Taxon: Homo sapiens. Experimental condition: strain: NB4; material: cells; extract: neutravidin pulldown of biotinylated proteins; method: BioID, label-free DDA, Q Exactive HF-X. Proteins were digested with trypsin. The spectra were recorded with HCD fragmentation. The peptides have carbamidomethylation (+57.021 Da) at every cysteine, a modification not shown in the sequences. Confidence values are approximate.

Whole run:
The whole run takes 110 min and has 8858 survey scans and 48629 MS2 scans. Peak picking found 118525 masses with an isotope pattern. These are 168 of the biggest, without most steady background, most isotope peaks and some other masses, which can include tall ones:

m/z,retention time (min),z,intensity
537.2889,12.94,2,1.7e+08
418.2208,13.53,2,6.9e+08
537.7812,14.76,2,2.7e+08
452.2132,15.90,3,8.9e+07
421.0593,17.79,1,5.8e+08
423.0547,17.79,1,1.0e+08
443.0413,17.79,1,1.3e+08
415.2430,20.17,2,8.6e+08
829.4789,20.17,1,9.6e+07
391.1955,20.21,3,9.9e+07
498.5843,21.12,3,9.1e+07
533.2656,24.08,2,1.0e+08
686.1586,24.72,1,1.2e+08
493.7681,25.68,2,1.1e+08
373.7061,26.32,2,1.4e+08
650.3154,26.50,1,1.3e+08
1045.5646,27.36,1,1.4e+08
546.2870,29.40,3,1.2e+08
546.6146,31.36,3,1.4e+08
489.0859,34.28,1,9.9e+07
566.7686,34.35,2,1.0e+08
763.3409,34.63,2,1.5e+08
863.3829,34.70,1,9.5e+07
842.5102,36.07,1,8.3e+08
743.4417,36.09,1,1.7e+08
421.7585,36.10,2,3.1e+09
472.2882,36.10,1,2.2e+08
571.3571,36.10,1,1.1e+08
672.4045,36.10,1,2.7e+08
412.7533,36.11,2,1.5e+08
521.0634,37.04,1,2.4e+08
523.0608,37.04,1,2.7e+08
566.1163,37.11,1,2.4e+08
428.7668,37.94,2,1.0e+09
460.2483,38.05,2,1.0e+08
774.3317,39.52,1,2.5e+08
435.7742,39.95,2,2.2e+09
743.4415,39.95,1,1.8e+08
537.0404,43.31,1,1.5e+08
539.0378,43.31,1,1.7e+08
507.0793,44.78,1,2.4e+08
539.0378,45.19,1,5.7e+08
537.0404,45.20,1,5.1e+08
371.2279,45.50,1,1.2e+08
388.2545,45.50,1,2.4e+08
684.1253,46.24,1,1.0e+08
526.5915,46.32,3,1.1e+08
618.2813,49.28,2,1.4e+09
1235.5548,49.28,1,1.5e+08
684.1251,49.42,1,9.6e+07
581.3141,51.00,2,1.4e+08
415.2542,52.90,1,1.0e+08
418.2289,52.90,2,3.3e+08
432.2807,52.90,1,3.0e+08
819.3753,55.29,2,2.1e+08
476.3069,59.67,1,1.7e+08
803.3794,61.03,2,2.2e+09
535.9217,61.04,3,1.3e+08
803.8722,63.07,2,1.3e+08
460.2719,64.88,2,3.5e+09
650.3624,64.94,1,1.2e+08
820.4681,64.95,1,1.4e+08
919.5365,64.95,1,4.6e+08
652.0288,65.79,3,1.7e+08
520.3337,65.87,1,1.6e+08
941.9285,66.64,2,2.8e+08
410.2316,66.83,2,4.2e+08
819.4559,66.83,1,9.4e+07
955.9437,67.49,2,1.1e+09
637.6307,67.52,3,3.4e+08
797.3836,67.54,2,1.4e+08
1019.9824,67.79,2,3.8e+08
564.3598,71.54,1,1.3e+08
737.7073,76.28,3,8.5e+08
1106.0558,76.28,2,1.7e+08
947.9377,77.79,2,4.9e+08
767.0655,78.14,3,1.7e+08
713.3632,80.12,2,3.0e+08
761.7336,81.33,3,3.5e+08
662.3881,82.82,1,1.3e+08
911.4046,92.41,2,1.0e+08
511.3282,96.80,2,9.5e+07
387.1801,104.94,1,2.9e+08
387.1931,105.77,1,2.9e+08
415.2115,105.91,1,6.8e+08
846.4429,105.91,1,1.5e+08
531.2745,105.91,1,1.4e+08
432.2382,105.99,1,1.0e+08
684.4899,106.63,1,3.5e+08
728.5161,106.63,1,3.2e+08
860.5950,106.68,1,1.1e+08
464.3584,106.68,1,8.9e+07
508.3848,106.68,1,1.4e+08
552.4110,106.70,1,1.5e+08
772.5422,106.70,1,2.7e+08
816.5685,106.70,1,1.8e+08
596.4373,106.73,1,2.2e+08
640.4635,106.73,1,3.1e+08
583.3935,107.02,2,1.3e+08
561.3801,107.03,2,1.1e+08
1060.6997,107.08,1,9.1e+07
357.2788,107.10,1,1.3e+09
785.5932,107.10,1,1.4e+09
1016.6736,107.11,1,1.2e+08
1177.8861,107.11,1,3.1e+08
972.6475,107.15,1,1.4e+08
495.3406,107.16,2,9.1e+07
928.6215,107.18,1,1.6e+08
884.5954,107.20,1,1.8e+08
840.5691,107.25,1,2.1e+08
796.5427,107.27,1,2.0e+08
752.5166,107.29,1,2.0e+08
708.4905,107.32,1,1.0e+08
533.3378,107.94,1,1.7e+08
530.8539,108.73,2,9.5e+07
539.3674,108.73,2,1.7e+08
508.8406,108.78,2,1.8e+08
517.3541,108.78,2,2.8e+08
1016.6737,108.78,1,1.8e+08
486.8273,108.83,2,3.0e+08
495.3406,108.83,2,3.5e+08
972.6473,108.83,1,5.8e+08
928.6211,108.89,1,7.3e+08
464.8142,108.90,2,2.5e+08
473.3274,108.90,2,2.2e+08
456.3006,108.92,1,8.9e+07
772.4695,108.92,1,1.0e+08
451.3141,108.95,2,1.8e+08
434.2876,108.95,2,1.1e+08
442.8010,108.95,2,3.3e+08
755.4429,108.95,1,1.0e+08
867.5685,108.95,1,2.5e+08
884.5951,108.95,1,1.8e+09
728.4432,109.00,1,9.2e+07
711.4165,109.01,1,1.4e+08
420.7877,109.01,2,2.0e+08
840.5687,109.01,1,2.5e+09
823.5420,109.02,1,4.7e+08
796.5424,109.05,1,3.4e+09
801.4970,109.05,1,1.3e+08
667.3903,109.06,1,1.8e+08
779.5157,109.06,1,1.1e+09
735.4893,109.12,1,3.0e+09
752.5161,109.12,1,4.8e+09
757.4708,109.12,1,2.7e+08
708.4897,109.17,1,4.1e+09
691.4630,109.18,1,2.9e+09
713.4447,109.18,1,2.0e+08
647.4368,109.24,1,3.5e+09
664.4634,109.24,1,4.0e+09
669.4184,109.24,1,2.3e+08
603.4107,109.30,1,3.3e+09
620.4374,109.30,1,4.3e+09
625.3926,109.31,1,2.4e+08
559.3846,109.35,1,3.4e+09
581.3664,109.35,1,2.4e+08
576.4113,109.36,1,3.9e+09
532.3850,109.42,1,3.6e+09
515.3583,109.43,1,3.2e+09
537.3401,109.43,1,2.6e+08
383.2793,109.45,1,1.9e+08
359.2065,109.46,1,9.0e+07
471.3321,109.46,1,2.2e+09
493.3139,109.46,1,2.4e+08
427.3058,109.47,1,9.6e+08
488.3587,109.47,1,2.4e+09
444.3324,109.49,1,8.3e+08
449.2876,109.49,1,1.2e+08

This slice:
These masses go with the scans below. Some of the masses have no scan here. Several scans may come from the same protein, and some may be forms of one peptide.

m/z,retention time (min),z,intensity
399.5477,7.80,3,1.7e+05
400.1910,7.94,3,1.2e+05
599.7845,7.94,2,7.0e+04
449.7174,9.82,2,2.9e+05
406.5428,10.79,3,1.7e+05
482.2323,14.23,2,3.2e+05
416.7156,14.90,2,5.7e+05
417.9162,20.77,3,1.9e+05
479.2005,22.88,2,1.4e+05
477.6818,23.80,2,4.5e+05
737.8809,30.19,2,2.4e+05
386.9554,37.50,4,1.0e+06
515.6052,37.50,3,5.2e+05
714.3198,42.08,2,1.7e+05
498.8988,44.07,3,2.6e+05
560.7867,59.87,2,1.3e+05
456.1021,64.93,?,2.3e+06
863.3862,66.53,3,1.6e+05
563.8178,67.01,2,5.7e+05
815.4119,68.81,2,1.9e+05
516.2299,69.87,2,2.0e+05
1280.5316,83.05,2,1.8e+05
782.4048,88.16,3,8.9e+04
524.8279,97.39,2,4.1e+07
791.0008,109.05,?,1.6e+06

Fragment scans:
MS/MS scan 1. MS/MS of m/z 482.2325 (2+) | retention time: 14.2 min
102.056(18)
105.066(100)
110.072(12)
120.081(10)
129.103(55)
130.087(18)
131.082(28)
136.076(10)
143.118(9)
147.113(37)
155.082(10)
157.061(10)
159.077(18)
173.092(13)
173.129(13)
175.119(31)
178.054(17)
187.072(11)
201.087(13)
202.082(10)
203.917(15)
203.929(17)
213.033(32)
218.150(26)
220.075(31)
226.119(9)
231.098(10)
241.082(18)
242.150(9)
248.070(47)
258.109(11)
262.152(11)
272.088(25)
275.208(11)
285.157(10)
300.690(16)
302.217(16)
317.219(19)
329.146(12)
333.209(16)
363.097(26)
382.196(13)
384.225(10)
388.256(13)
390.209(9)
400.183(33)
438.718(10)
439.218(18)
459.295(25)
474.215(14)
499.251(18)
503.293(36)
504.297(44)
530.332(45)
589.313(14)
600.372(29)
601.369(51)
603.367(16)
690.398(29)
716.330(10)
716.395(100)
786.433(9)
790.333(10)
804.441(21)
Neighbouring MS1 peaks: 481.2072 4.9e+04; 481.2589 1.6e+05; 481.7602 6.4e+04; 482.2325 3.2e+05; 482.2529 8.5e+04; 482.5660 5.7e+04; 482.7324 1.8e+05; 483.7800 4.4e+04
ID: SCDAAAAVAK
Confidence: secure
Other candidates: none found
Fragment annotation: {"y1-H2O": 129.103, "y1-NH3": 130.087, "y1": 147.113, "y2": 218.150, "a2": 220.075, "internal-AAV": 242.150, "b2": 248.070, "internal-DAA": 258.109, "internal-AAAA": 285.157, "y3": 317.219, "internal-DAAA": 329.146, "b3": 363.097, "y4": 388.256, "y9++": 438.718, "y5": 459.295, "y6": 530.332, "y7": 601.369, "y8": 716.395}

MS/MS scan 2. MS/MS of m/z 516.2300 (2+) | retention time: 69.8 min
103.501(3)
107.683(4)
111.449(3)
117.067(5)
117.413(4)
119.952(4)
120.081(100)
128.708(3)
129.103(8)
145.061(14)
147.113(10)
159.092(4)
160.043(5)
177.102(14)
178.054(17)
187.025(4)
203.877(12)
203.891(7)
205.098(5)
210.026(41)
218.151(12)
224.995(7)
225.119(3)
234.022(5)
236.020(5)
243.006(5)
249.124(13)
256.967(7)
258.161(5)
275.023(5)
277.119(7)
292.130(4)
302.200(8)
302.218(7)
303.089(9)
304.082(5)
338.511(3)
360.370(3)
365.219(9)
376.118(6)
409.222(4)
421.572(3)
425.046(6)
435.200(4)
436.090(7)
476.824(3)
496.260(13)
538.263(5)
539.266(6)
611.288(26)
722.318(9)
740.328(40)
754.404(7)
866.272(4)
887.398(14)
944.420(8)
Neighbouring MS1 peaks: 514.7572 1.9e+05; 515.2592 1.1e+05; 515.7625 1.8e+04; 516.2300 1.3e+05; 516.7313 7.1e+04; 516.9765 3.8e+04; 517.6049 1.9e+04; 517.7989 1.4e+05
ID: SGFEDMFAK
Confidence: secure
Other candidates: none found
Fragment annotation: {"a2": 117.067, "immonium F": 120.081, "y1-H2O": 129.103, "b2": 145.061, "y1": 147.113, "internal-GF-CO": 177.102, "internal-GF": 205.098, "y2": 218.151, "internal-FE-CO": 249.124, "internal-FE": 277.119, "b3": 292.130, "y3": 365.219, "internal-EDM": 376.118, "y7-H2O++": 435.200, "y4": 496.260, "y5": 611.288, "y6-H2O": 722.318, "y6": 740.328, "y7": 887.398, "y8": 944.420}

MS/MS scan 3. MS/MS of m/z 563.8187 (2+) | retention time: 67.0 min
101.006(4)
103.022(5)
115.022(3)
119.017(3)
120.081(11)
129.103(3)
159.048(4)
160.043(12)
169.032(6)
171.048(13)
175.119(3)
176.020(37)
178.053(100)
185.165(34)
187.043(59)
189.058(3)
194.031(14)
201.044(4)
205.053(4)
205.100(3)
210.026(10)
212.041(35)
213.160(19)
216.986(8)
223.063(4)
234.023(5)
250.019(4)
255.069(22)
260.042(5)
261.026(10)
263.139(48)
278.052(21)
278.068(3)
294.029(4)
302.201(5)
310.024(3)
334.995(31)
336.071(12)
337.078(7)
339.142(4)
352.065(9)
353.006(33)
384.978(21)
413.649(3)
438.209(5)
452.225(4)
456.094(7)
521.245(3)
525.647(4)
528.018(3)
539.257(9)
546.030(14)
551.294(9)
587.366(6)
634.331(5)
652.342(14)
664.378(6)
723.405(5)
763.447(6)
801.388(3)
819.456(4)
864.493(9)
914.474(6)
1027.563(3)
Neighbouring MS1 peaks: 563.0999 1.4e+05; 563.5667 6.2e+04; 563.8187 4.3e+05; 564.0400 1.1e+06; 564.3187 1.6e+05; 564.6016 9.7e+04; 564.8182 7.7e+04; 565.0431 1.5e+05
ID: VLISNHVTPF
Confidence: secure
Other candidates: none found
Fragment annotation: {"immonium F": 120.081, "a2": 185.165, "b2": 213.160, "y2": 263.139, "b6": 664.378, "b7": 763.447, "y7": 801.388, "b8": 864.493, "y8": 914.474, "y9": 1027.563}

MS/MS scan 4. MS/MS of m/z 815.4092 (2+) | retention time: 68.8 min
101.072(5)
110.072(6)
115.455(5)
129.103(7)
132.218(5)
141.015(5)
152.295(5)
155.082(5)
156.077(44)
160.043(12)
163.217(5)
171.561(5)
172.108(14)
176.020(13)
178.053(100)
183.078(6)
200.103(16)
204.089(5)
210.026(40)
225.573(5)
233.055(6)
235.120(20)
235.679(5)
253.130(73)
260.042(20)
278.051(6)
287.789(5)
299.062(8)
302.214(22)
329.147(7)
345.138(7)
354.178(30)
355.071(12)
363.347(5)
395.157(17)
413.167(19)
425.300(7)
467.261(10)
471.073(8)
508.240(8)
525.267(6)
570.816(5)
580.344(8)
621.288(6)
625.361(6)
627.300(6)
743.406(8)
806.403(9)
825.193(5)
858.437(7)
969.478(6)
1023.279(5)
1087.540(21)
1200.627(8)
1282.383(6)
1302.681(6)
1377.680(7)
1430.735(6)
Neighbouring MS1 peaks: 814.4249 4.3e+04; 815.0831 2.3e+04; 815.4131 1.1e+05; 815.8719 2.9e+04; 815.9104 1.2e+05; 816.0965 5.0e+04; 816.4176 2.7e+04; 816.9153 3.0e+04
ID: QAETLTQDYIITPH
Confidence: secure
Other candidates: none found
Fragment annotation: {"a1": 101.072, "immonium H": 110.072, "y1": 156.077, "a2": 172.108, "b2-NH3": 183.078, "b2": 200.103, "y2-H2O": 235.120, "y2": 253.130, "b3": 329.147, "internal-TQD": 345.138, "y3": 354.178, "b4-NH3": 413.167, "y4": 467.261, "b5-H2O": 525.267, "y5": 580.344, "b6-NH3": 627.300, "y6": 743.406, "prec-H2O++": 806.403, "y7": 858.437, "y8-NH3": 969.478, "y9": 1087.540, "y10": 1200.627, "b12": 1377.680, "y12": 1430.735}

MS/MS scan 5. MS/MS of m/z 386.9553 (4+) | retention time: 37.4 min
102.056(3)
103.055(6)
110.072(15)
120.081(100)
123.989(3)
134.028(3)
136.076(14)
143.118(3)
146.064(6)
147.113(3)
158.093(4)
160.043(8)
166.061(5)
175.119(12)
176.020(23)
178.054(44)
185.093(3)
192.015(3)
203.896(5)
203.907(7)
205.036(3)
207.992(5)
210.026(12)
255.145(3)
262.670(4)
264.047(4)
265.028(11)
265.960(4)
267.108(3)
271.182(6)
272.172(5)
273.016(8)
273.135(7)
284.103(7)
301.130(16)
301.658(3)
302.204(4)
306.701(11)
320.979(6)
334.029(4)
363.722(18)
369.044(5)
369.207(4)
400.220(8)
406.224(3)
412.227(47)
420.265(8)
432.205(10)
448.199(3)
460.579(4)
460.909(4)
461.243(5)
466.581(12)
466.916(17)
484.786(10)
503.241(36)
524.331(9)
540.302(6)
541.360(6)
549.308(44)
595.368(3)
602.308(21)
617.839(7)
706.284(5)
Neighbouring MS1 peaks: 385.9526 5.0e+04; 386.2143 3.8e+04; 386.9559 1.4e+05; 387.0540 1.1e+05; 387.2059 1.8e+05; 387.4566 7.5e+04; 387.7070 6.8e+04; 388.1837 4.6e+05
ID: FYHEELNAPIRR
Confidence: secure
Other candidates: none found
Fragment annotation: {"immonium E": 102.056, "immonium H": 110.072, "immonium F": 120.081, "immonium Y": 136.076, "y1-NH3": 158.093, "y1": 175.119, "y4-NH3++": 262.670, "internal-HE": 267.108, "y4++": 271.182, "internal-YH-CO": 273.135, "internal-YH": 301.130, "y5++": 306.701, "y6++": 363.722, "y10+++": 412.227, "y7++": 420.265, "b3": 448.199, "y11+++": 466.581, "y11+++ iso1": 466.916, "y8++": 484.786, "y4-NH3": 524.331, "y9-H2O++": 540.302, "y4": 541.360, "y9++": 549.308, "y5-NH3": 595.368, "y10++": 617.839, "b5": 706.284}

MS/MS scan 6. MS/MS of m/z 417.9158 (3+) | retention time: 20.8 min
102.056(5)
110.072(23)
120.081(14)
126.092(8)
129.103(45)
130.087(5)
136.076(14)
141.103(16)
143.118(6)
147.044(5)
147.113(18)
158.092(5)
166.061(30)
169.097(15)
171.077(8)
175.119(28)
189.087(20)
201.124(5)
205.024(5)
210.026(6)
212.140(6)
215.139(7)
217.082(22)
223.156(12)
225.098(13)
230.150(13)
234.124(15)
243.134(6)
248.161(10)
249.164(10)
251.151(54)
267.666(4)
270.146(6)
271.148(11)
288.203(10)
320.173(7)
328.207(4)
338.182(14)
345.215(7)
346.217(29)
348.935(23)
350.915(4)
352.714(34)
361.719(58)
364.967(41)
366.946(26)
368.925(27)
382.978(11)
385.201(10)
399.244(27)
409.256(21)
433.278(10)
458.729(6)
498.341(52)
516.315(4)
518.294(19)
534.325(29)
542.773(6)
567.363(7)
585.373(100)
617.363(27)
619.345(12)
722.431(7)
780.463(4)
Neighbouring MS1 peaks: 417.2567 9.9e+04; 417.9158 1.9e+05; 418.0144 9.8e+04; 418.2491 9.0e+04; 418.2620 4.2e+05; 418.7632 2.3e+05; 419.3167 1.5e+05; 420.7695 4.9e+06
ID: TKIEFVTGTKK
Confidence: probable
Other candidates: none found
Fragment annotation: {"immonium E": 102.056, "immonium F": 120.081, "y1-H2O": 129.103, "y1-NH3": 130.087, "y1": 147.113, "b2-H2O": 212.140, "b2": 230.150, "y5++": 267.666, "y4": 433.278, "y5-H2O": 516.315, "y5": 534.325, "b5": 619.345, "y7": 780.463}

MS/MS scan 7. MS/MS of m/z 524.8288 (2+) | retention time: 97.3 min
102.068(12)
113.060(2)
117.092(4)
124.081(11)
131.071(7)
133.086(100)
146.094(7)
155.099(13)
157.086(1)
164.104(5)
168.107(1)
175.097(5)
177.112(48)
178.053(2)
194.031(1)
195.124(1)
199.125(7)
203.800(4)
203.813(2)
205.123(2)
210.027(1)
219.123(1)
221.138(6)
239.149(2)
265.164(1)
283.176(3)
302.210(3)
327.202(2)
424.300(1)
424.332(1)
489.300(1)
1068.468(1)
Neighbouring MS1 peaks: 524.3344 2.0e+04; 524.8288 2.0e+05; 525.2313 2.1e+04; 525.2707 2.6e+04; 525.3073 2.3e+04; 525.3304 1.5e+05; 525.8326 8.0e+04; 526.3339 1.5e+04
ID: no confident match

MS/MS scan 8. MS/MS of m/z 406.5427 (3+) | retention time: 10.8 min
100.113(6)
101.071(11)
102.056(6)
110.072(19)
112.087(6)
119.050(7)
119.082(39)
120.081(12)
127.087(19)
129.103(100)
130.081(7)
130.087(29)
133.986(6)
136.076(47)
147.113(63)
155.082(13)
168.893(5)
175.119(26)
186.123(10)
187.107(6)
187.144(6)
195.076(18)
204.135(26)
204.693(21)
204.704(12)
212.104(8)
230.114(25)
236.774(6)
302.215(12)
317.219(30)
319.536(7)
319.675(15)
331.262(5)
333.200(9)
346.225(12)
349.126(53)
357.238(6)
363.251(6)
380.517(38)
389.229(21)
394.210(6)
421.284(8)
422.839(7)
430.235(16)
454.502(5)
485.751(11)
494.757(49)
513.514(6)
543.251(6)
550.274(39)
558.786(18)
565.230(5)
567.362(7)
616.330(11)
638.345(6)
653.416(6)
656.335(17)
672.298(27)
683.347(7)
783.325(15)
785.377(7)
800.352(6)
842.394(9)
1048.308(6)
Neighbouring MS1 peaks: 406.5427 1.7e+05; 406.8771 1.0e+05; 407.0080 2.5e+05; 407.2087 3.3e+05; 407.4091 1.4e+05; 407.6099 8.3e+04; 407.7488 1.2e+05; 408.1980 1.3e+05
ID: TQESRPSDLGK
Confidence: secure
Other candidates: none found
Fragment annotation: {"immonium Q": 101.071, "immonium E": 102.056, "immonium R-NH3": 112.087, "y1-H2O": 129.103, "y1-NH3": 130.087, "y1": 147.113, "y2-H2O": 186.123, "y2-NH3": 187.107, "y2": 204.135, "b2-H2O": 212.104, "b2": 230.114, "y3": 317.219, "y8++": 430.235, "y9-H2O++": 485.751, "y9++": 494.757, "y10-NH3++": 550.274, "y10++": 558.786, "y6": 616.330}

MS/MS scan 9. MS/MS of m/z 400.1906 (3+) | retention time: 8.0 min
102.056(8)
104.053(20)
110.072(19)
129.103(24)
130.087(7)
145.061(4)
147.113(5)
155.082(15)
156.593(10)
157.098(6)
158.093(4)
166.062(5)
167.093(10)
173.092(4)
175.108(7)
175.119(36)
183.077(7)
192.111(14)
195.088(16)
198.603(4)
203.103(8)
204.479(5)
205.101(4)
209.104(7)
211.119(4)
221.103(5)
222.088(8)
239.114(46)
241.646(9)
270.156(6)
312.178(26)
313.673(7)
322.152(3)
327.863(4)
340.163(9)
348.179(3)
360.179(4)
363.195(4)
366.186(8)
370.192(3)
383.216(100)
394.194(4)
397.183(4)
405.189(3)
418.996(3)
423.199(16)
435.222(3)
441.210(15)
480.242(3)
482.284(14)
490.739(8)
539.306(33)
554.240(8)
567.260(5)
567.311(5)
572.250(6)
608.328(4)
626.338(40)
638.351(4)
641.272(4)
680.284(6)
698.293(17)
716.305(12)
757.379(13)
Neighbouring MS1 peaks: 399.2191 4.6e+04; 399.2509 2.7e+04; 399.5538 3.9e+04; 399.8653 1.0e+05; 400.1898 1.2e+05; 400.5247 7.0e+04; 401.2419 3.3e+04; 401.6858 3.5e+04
ID: EAEGSSAEYKK
Confidence: probable
Other candidates: none found
Fragment annotation: {"a1": 102.056, "y1-H2O": 129.103, "y1-NH3": 130.087, "y1": 147.113, "a2": 173.092, "b2-H2O": 183.077, "y6++": 363.195, "y8++": 435.222, "y9-H2O++": 490.739, "y4": 567.311, "y5": 638.351}
Looks chimeric with: THTTMSGVAHR, 3+, precursor 399.87. Ions: y1 175.119, b2 239.114, y2 312.178, b3 340.163, y3 383.216, b4 441.210, y4 482.284, y5 539.306, b5 572.250, y6 626.338, b7 716.305, y7 757.379

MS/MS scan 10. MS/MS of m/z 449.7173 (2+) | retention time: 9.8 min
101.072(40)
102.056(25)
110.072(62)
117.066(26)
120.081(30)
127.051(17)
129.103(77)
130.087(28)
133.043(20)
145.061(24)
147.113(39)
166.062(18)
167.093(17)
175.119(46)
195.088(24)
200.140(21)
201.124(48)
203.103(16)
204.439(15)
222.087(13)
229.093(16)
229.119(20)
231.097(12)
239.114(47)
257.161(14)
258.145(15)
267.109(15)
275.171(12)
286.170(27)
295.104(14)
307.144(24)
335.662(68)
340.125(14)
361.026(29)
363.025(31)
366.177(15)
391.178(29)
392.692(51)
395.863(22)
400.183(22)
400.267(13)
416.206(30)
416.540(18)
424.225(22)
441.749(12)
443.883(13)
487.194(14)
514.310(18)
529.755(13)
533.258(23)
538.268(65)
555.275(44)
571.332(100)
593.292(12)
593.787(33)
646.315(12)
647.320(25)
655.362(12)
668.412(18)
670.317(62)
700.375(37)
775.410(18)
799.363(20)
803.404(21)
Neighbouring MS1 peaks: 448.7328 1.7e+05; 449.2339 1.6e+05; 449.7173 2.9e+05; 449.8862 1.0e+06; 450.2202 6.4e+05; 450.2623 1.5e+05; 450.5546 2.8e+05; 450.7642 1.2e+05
ID: VEHEEQK
Confidence: probable
Other candidates: none found
Fragment annotation: {"immonium Q": 101.072, "immonium E": 102.056, "immonium H": 110.072, "y1-H2O": 129.103, "y1-NH3": 130.087, "y1": 147.113, "a2": 201.124, "b2": 229.119, "y2-H2O": 257.161, "y2-NH3": 258.145, "y2": 275.171, "y5++": 335.662, "b3": 366.177, "y6-H2O++": 391.178, "y6++": 400.183, "y4": 533.258, "y5": 670.317, "y6": 799.363}

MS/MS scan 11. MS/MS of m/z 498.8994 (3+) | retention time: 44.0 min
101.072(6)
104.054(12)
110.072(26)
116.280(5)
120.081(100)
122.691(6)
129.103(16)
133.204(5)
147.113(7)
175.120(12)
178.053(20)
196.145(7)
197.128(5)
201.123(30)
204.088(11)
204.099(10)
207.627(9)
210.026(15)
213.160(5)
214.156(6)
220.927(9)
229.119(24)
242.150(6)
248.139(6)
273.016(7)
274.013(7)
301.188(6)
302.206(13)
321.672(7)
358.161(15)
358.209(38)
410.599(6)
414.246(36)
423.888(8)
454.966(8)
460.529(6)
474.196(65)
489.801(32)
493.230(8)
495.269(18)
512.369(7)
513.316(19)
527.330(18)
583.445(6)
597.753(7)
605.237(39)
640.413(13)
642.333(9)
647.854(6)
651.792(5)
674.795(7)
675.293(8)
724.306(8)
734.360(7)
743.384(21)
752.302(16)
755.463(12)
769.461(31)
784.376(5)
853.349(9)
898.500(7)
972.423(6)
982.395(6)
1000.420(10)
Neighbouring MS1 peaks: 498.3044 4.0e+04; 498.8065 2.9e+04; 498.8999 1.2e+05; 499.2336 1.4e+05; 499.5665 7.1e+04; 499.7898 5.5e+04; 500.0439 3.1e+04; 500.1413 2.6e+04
ID: RSDDMFTFHGPGK
Confidence: secure
Other candidates: none found
Fragment annotation: {"immonium M": 104.054, "immonium H": 110.072, "immonium F": 120.081, "y1-H2O": 129.103, "y1": 147.113, "y5++": 248.139, "y3": 301.188, "y6++": 321.672, "y4": 358.209, "b4": 474.196, "y5": 495.269, "b10++": 597.753, "b5": 605.237, "y6": 642.333, "b12++": 674.795, "b12++ iso1": 675.293, "a6": 724.306, "y7": 743.384, "b6": 752.302, "b7": 853.349, "a8": 972.423, "b8": 1000.420}

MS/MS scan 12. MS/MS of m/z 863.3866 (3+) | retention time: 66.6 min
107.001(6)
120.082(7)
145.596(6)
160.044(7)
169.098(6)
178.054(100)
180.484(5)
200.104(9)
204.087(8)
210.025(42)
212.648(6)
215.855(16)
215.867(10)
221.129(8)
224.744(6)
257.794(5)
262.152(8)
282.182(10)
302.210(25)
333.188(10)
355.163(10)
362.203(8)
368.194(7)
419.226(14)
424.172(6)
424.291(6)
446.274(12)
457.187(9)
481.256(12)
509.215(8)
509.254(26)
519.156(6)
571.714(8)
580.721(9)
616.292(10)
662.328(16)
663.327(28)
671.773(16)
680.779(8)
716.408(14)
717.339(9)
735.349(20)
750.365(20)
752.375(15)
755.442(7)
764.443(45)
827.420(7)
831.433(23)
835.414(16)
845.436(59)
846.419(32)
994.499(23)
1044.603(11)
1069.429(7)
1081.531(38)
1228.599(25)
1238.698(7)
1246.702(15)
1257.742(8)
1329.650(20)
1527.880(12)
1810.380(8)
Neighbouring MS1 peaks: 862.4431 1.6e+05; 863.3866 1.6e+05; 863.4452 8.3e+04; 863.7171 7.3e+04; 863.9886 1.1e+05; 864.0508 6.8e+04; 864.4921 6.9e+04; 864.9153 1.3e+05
ID: QAHDSGTDTSCVTFSYDGNVLASR
Confidence: secure
Other candidates: none found
Fragment annotation: {"immonium F": 120.082, "b2": 200.104, "y2": 262.152, "y3": 333.188, "y4": 446.274, "b9++": 457.187, "b11-H2O++": 571.714, "b11++": 580.721, "b13-H2O++": 671.773, "b13++": 680.779, "y7": 716.408, "y8": 831.433, "y9": 994.499, "y10": 1081.531, "y11": 1228.599, "y12": 1329.650}
Looks chimeric with: AQPAITTGGSAAVLAGTIK, 2+, precursor 863.99. Ions: b4 368.194, y12 1044.603, y14 1246.702, y17 1527.880

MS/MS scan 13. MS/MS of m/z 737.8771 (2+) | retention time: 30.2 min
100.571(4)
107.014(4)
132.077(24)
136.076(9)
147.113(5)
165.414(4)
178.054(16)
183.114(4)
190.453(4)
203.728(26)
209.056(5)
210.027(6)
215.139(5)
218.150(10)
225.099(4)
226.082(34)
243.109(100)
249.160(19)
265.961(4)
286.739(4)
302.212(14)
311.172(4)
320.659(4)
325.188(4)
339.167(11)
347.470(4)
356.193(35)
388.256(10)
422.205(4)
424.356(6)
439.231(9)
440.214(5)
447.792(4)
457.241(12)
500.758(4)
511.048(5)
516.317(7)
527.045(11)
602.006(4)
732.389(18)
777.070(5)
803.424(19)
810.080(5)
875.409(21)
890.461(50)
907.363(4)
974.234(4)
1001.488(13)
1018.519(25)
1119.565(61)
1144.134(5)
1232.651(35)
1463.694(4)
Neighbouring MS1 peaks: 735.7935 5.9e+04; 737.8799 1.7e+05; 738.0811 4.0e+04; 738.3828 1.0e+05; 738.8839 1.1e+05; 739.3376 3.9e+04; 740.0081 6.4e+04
ID: NQLTQSASEQGLAK
Confidence: secure
Other candidates: none found
Fragment annotation: {"y1": 147.113, "internal-LT": 215.139, "y2": 218.150, "b2-H2O": 225.099, "b2-NH3": 226.082, "b2": 243.109, "b3-NH3": 339.167, "b3": 356.193, "y4": 388.256, "b4-H2O": 439.231, "b4-NH3": 440.214, "b4": 457.241, "y10-H2O++": 500.758, "y5": 516.317, "y7": 732.389, "y8": 803.424, "y9": 890.461, "y10-NH3": 1001.488, "y10": 1018.519, "y11": 1119.565, "y12": 1232.651}

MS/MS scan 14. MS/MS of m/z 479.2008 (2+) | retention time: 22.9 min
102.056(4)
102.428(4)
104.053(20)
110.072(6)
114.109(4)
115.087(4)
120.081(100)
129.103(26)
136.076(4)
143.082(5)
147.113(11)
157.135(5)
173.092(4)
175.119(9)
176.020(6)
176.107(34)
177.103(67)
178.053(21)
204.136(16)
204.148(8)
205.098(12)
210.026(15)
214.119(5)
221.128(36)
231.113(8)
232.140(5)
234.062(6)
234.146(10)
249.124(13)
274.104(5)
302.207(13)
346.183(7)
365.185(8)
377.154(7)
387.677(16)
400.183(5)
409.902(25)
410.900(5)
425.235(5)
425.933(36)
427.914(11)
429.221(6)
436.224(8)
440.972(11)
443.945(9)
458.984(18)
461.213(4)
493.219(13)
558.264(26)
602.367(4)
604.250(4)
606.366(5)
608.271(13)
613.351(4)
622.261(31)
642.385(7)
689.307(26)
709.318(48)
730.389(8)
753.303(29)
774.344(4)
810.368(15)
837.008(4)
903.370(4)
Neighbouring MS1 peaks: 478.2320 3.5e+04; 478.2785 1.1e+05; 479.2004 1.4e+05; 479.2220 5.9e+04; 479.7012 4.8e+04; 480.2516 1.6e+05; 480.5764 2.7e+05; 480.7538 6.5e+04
ID: GFMEM[Oxidation]NGR
Confidence: secure
Other candidates: none found
Fragment annotation: {"immonium E": 102.056, "immonium M": 104.053, "immonium F": 120.081, "y1": 175.119, "a2": 177.103, "b2": 205.098, "y2": 232.140, "y3": 346.183, "y6++": 377.154, "y4-CH4SO": 429.221, "y4": 493.219, "y5-CH4SO": 558.264, "y5-H2O": 604.250, "y5": 622.261, "y6-CH4SO": 689.307, "y6": 753.303}
Looks chimeric with: FTTGDAMSK, 2+, precursor 479.22. Ions: y1 147.113, y2 234.146, b2 249.124, y3 365.185, y4 436.224, y6 608.271, y7 709.318, y8 810.368

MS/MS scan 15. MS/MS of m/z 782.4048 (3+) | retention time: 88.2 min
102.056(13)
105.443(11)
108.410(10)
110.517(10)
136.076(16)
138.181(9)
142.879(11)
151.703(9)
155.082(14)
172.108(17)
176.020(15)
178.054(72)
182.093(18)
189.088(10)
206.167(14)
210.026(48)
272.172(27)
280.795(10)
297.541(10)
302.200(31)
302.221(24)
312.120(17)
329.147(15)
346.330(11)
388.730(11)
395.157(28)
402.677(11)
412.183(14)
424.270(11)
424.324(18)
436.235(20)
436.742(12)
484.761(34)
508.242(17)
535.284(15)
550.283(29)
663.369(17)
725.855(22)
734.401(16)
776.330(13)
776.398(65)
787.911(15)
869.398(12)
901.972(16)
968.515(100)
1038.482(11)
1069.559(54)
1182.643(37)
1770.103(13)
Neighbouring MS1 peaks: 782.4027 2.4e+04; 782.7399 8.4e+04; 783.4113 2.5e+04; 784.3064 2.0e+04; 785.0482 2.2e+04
Relative to scan 4, the neutral mass is about 715.39 Da heavier. Shared peaks include that scan's b3. Moved by the same mass: that scan's y2 to 968.515 (y8 here), y3 to 1069.559 (y9 here), y4 to 1182.643 (y10 here).
ID: QAETLTQDYIITPHALPMFR
Confidence: probable
Other candidates: none found
Fragment annotation: {"immonium E": 102.056, "immonium Y": 136.076, "a2": 172.108, "b2-H2O": 182.093, "b3-NH3": 312.120, "b3": 329.147, "b4-H2O": 412.183, "y7++": 436.235, "y8++": 484.761, "y9++": 535.284, "y4": 550.283, "y5": 663.369, "y6": 734.401, "prec-H2O+++": 776.398, "b8-H2O": 869.398, "y15++": 901.972, "y8": 968.515, "y9": 1069.559, "y10": 1182.643}

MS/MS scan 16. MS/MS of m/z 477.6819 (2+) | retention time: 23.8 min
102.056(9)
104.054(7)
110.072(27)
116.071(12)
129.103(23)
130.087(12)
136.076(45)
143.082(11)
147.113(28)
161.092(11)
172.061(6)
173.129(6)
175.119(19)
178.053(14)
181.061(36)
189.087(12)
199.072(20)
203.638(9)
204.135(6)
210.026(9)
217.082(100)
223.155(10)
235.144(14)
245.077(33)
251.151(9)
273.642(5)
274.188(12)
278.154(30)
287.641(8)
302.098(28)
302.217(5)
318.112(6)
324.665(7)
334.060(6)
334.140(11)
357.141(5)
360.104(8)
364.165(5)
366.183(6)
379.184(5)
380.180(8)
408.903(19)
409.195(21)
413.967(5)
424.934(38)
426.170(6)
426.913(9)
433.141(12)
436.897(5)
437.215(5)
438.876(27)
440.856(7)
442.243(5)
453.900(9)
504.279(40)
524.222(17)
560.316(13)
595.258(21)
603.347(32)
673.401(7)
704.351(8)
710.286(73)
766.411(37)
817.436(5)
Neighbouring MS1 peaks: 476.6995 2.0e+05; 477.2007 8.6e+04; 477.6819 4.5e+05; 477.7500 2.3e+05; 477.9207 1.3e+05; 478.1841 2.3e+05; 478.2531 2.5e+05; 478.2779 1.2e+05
ID: DEDADMMK
Confidence: secure
Other candidates: none found
Fragment annotation: {"immonium E": 102.056, "immonium M": 104.054, "y1-H2O": 129.103, "y1-NH3": 130.087, "y1": 147.113, "a2": 217.082, "b2": 245.077, "y2": 278.154, "internal-DAD": 302.098, "internal-ADM": 318.112, "b3": 360.104, "y3": 409.195, "internal-DADM": 433.141, "y4": 524.222, "y5": 595.258, "y6": 710.286}

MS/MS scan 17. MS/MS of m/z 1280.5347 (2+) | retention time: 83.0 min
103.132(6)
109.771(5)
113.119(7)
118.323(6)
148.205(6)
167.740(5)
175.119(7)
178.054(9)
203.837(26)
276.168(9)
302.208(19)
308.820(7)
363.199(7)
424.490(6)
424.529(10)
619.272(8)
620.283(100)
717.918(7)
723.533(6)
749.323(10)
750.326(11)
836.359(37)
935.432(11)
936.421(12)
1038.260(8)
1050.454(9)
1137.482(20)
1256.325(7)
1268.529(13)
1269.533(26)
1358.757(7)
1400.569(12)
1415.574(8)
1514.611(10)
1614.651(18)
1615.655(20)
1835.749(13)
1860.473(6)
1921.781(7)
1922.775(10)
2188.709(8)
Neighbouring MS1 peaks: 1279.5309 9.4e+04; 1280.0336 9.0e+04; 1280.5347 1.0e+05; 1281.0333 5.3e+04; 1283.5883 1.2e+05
ID: unassigned

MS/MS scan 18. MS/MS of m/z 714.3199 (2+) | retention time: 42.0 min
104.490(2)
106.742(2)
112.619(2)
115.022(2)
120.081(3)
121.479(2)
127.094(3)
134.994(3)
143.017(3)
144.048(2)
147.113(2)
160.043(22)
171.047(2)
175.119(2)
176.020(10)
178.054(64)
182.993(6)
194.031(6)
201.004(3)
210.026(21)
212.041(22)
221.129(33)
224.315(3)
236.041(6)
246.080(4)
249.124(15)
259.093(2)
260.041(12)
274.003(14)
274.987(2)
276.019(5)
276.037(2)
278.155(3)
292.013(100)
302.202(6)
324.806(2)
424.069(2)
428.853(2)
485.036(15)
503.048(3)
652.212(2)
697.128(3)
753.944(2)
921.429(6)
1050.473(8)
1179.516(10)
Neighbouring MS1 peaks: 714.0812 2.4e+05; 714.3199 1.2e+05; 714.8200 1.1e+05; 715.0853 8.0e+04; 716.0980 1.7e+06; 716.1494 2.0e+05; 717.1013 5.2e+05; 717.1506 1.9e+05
ID: TFEECQQNLMK
Confidence: secure
Other candidates: none found
Fragment annotation: {"immonium F": 120.081, "y1": 147.113, "a2": 221.129, "b2": 249.124, "y2": 278.155, "y7": 921.429, "y8": 1050.473, "y9": 1179.516}

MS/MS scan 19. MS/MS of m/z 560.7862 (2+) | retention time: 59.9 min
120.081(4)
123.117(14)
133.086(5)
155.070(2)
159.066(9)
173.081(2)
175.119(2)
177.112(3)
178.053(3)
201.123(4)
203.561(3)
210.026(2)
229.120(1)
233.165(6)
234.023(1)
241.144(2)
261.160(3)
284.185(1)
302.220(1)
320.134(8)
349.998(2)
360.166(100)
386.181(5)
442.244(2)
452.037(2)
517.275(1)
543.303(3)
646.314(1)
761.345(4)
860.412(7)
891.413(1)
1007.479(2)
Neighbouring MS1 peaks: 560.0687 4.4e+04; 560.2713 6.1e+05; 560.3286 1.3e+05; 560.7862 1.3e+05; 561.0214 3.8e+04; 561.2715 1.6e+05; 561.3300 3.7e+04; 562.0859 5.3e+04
ID: LFVDENLDR
Confidence: probable
Other candidates: none found
Fragment annotation: {"immonium F": 120.081, "y1": 175.119, "a2": 233.165, "b2": 261.160, "y4": 517.275, "y5": 646.314, "y6": 761.345, "y7": 860.412, "y8": 1007.479}

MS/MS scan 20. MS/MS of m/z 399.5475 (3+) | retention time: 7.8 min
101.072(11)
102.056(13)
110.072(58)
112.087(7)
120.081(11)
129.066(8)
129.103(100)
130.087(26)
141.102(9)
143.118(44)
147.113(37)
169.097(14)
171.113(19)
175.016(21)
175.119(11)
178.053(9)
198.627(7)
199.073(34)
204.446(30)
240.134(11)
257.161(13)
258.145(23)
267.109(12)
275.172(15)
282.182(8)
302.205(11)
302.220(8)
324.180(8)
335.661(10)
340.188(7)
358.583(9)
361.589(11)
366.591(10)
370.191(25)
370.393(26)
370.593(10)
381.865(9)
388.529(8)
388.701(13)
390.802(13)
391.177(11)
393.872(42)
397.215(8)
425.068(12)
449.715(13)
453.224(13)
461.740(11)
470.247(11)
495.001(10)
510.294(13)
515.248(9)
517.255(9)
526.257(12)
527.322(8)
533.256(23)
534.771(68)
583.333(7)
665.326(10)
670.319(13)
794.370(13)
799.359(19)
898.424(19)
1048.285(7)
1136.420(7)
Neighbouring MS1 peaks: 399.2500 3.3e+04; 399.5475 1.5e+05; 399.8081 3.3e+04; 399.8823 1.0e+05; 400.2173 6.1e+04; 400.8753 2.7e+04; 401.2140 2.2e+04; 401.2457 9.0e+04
Against scan 10, this peptide measures about 298.20 Da heavier. Recurring here: scan 10's y1, y2, y4, y5, y5++ and y6. Shifted by that mass: scan 10's b2 to 527.322 (b5 here).
ID: KGIVEHEEQK
Confidence: secure
Other candidates: none found
Fragment annotation: {"immonium Q": 101.072, "immonium E": 102.056, "immonium H": 110.072, "y1-H2O": 129.103, "y1-NH3": 130.087, "b3-H2O++": 141.102, "internal-GI-CO": 143.118, "y1": 147.113, "b2-NH3": 169.097, "internal-GI": 171.113, "y2-H2O": 257.161, "y2-NH3": 258.145, "internal-EH": 267.109, "y2": 275.172, "b3-NH3": 282.182, "b6-NH3++": 324.180, "y5++": 335.661, "b7-NH3++": 388.701, "y6-H2O++": 391.177, "prec-NH3+++": 393.872, "b7++": 397.215, "y7++": 449.715, "b8-NH3++": 453.224, "b8++": 461.740, "b5-NH3": 510.294, "y4-H2O": 515.248, "b9-NH3++": 517.255, "y9-NH3++": 526.257, "b5": 527.322, "y4": 533.256, "y9++": 534.771, "y5": 670.319, "y6": 799.359, "y7": 898.424}

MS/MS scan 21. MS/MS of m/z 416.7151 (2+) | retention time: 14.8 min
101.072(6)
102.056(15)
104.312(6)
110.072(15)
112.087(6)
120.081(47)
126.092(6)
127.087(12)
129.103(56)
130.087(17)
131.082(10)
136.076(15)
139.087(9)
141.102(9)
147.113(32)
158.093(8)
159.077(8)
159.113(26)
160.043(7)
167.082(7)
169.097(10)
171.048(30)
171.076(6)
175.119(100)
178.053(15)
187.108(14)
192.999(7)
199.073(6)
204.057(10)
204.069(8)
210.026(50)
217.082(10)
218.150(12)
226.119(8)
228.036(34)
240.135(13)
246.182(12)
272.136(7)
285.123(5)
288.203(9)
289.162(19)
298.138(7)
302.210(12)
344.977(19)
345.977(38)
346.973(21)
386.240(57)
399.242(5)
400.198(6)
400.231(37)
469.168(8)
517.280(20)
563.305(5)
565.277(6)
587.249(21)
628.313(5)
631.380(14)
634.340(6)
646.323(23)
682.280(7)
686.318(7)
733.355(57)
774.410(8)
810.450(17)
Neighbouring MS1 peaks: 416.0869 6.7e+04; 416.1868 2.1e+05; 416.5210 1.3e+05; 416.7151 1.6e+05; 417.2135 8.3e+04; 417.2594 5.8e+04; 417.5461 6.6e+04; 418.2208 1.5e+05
ID: VSEMPAAK
Confidence: secure
Other candidates: none found
Fragment annotation: {"immonium E": 102.056, "y1-H2O": 129.103, "y1-NH3": 130.087, "y1": 147.113, "a2": 159.113, "b2-H2O": 169.097, "b2": 187.108, "y2": 218.150, "internal-PAA": 240.135, "b3-H2O": 298.138, "y4": 386.240, "y5": 517.280, "y6-H2O": 628.313, "y6": 646.323, "b7": 686.318, "y7": 733.355}

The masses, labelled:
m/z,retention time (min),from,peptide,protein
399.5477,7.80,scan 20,KGIVEHEEQK,C9orf78
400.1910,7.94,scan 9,EAEGSSAEYKK,NASP
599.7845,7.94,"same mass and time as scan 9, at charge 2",EAEGSSAEYKK,NASP
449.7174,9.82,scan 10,VEHEEQK,C9orf78
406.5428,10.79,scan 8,TQESRPSDLGK,INPP5D
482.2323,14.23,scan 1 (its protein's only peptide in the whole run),SCDAAAAVAK,CACUL1 (rests on one peptide)
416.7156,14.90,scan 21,VSEMPAAK,GTF2F1
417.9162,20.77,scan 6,TKIEFVTGTKK,SAP30BP
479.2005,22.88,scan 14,GFMEM[Oxidation]NGR,AUP1
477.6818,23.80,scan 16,DEDADMMK,C9orf78
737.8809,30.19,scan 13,NQLTQSASEQGLAK,GEMIN4
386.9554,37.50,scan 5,FYHEELNAPIRR,C9orf78
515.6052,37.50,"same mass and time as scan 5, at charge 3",FYHEELNAPIRR,C9orf78
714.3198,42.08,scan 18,TFEECQQNLMK,RANBP2
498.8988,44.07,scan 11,RSDDMFTFHGPGK,RANBP2
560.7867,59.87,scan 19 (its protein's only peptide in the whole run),LFVDENLDR,NOL4L (or a close relative) (rests on one peptide)
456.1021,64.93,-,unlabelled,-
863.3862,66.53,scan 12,QAHDSGTDTSCVTFSYDGNVLASR,WDR70
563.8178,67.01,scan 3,VLISNHVTPF,AUP1
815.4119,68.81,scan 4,QAETLTQDYIITPH,WDR70
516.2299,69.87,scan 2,SGFEDMFAK,RANBP2
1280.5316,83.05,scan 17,unlabelled,-
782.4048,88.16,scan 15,QAETLTQDYIITPHALPMFR,WDR70
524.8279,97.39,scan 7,"probably an ethoxylated polymer, one of a series with steps of C2H4O",-
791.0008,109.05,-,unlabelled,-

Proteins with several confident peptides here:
- Scans 2, 11 and 18: 3 peptides of E3 SUMO-protein ligase RanBP2 (RANBP2, P49792). These scans cover residues 1127-1139, 1534-1542 and 3036-3046 of its 3224 residues.
- Scans 3 and 14: 2 peptides of Lipid droplet-regulating VLDL assembly factor AUP1 (AUP1, Q9Y679). These scans cover residues 91-100 and 128-135 of its 410 residues.
- Scans 4, 12 and 15: 3 peptides of WD repeat-containing protein 70 (WDR70, Q9NW82). These scans cover residues 373-396 and 521-540 of its 654 residues.
- Scans 5, 10, 16 and 20: 4 peptides of Splicing factor C9orf78 (C9orf78, Q9NZ63). These scans cover residues 110-117, 127-136 and 227-238 of its 289 residues.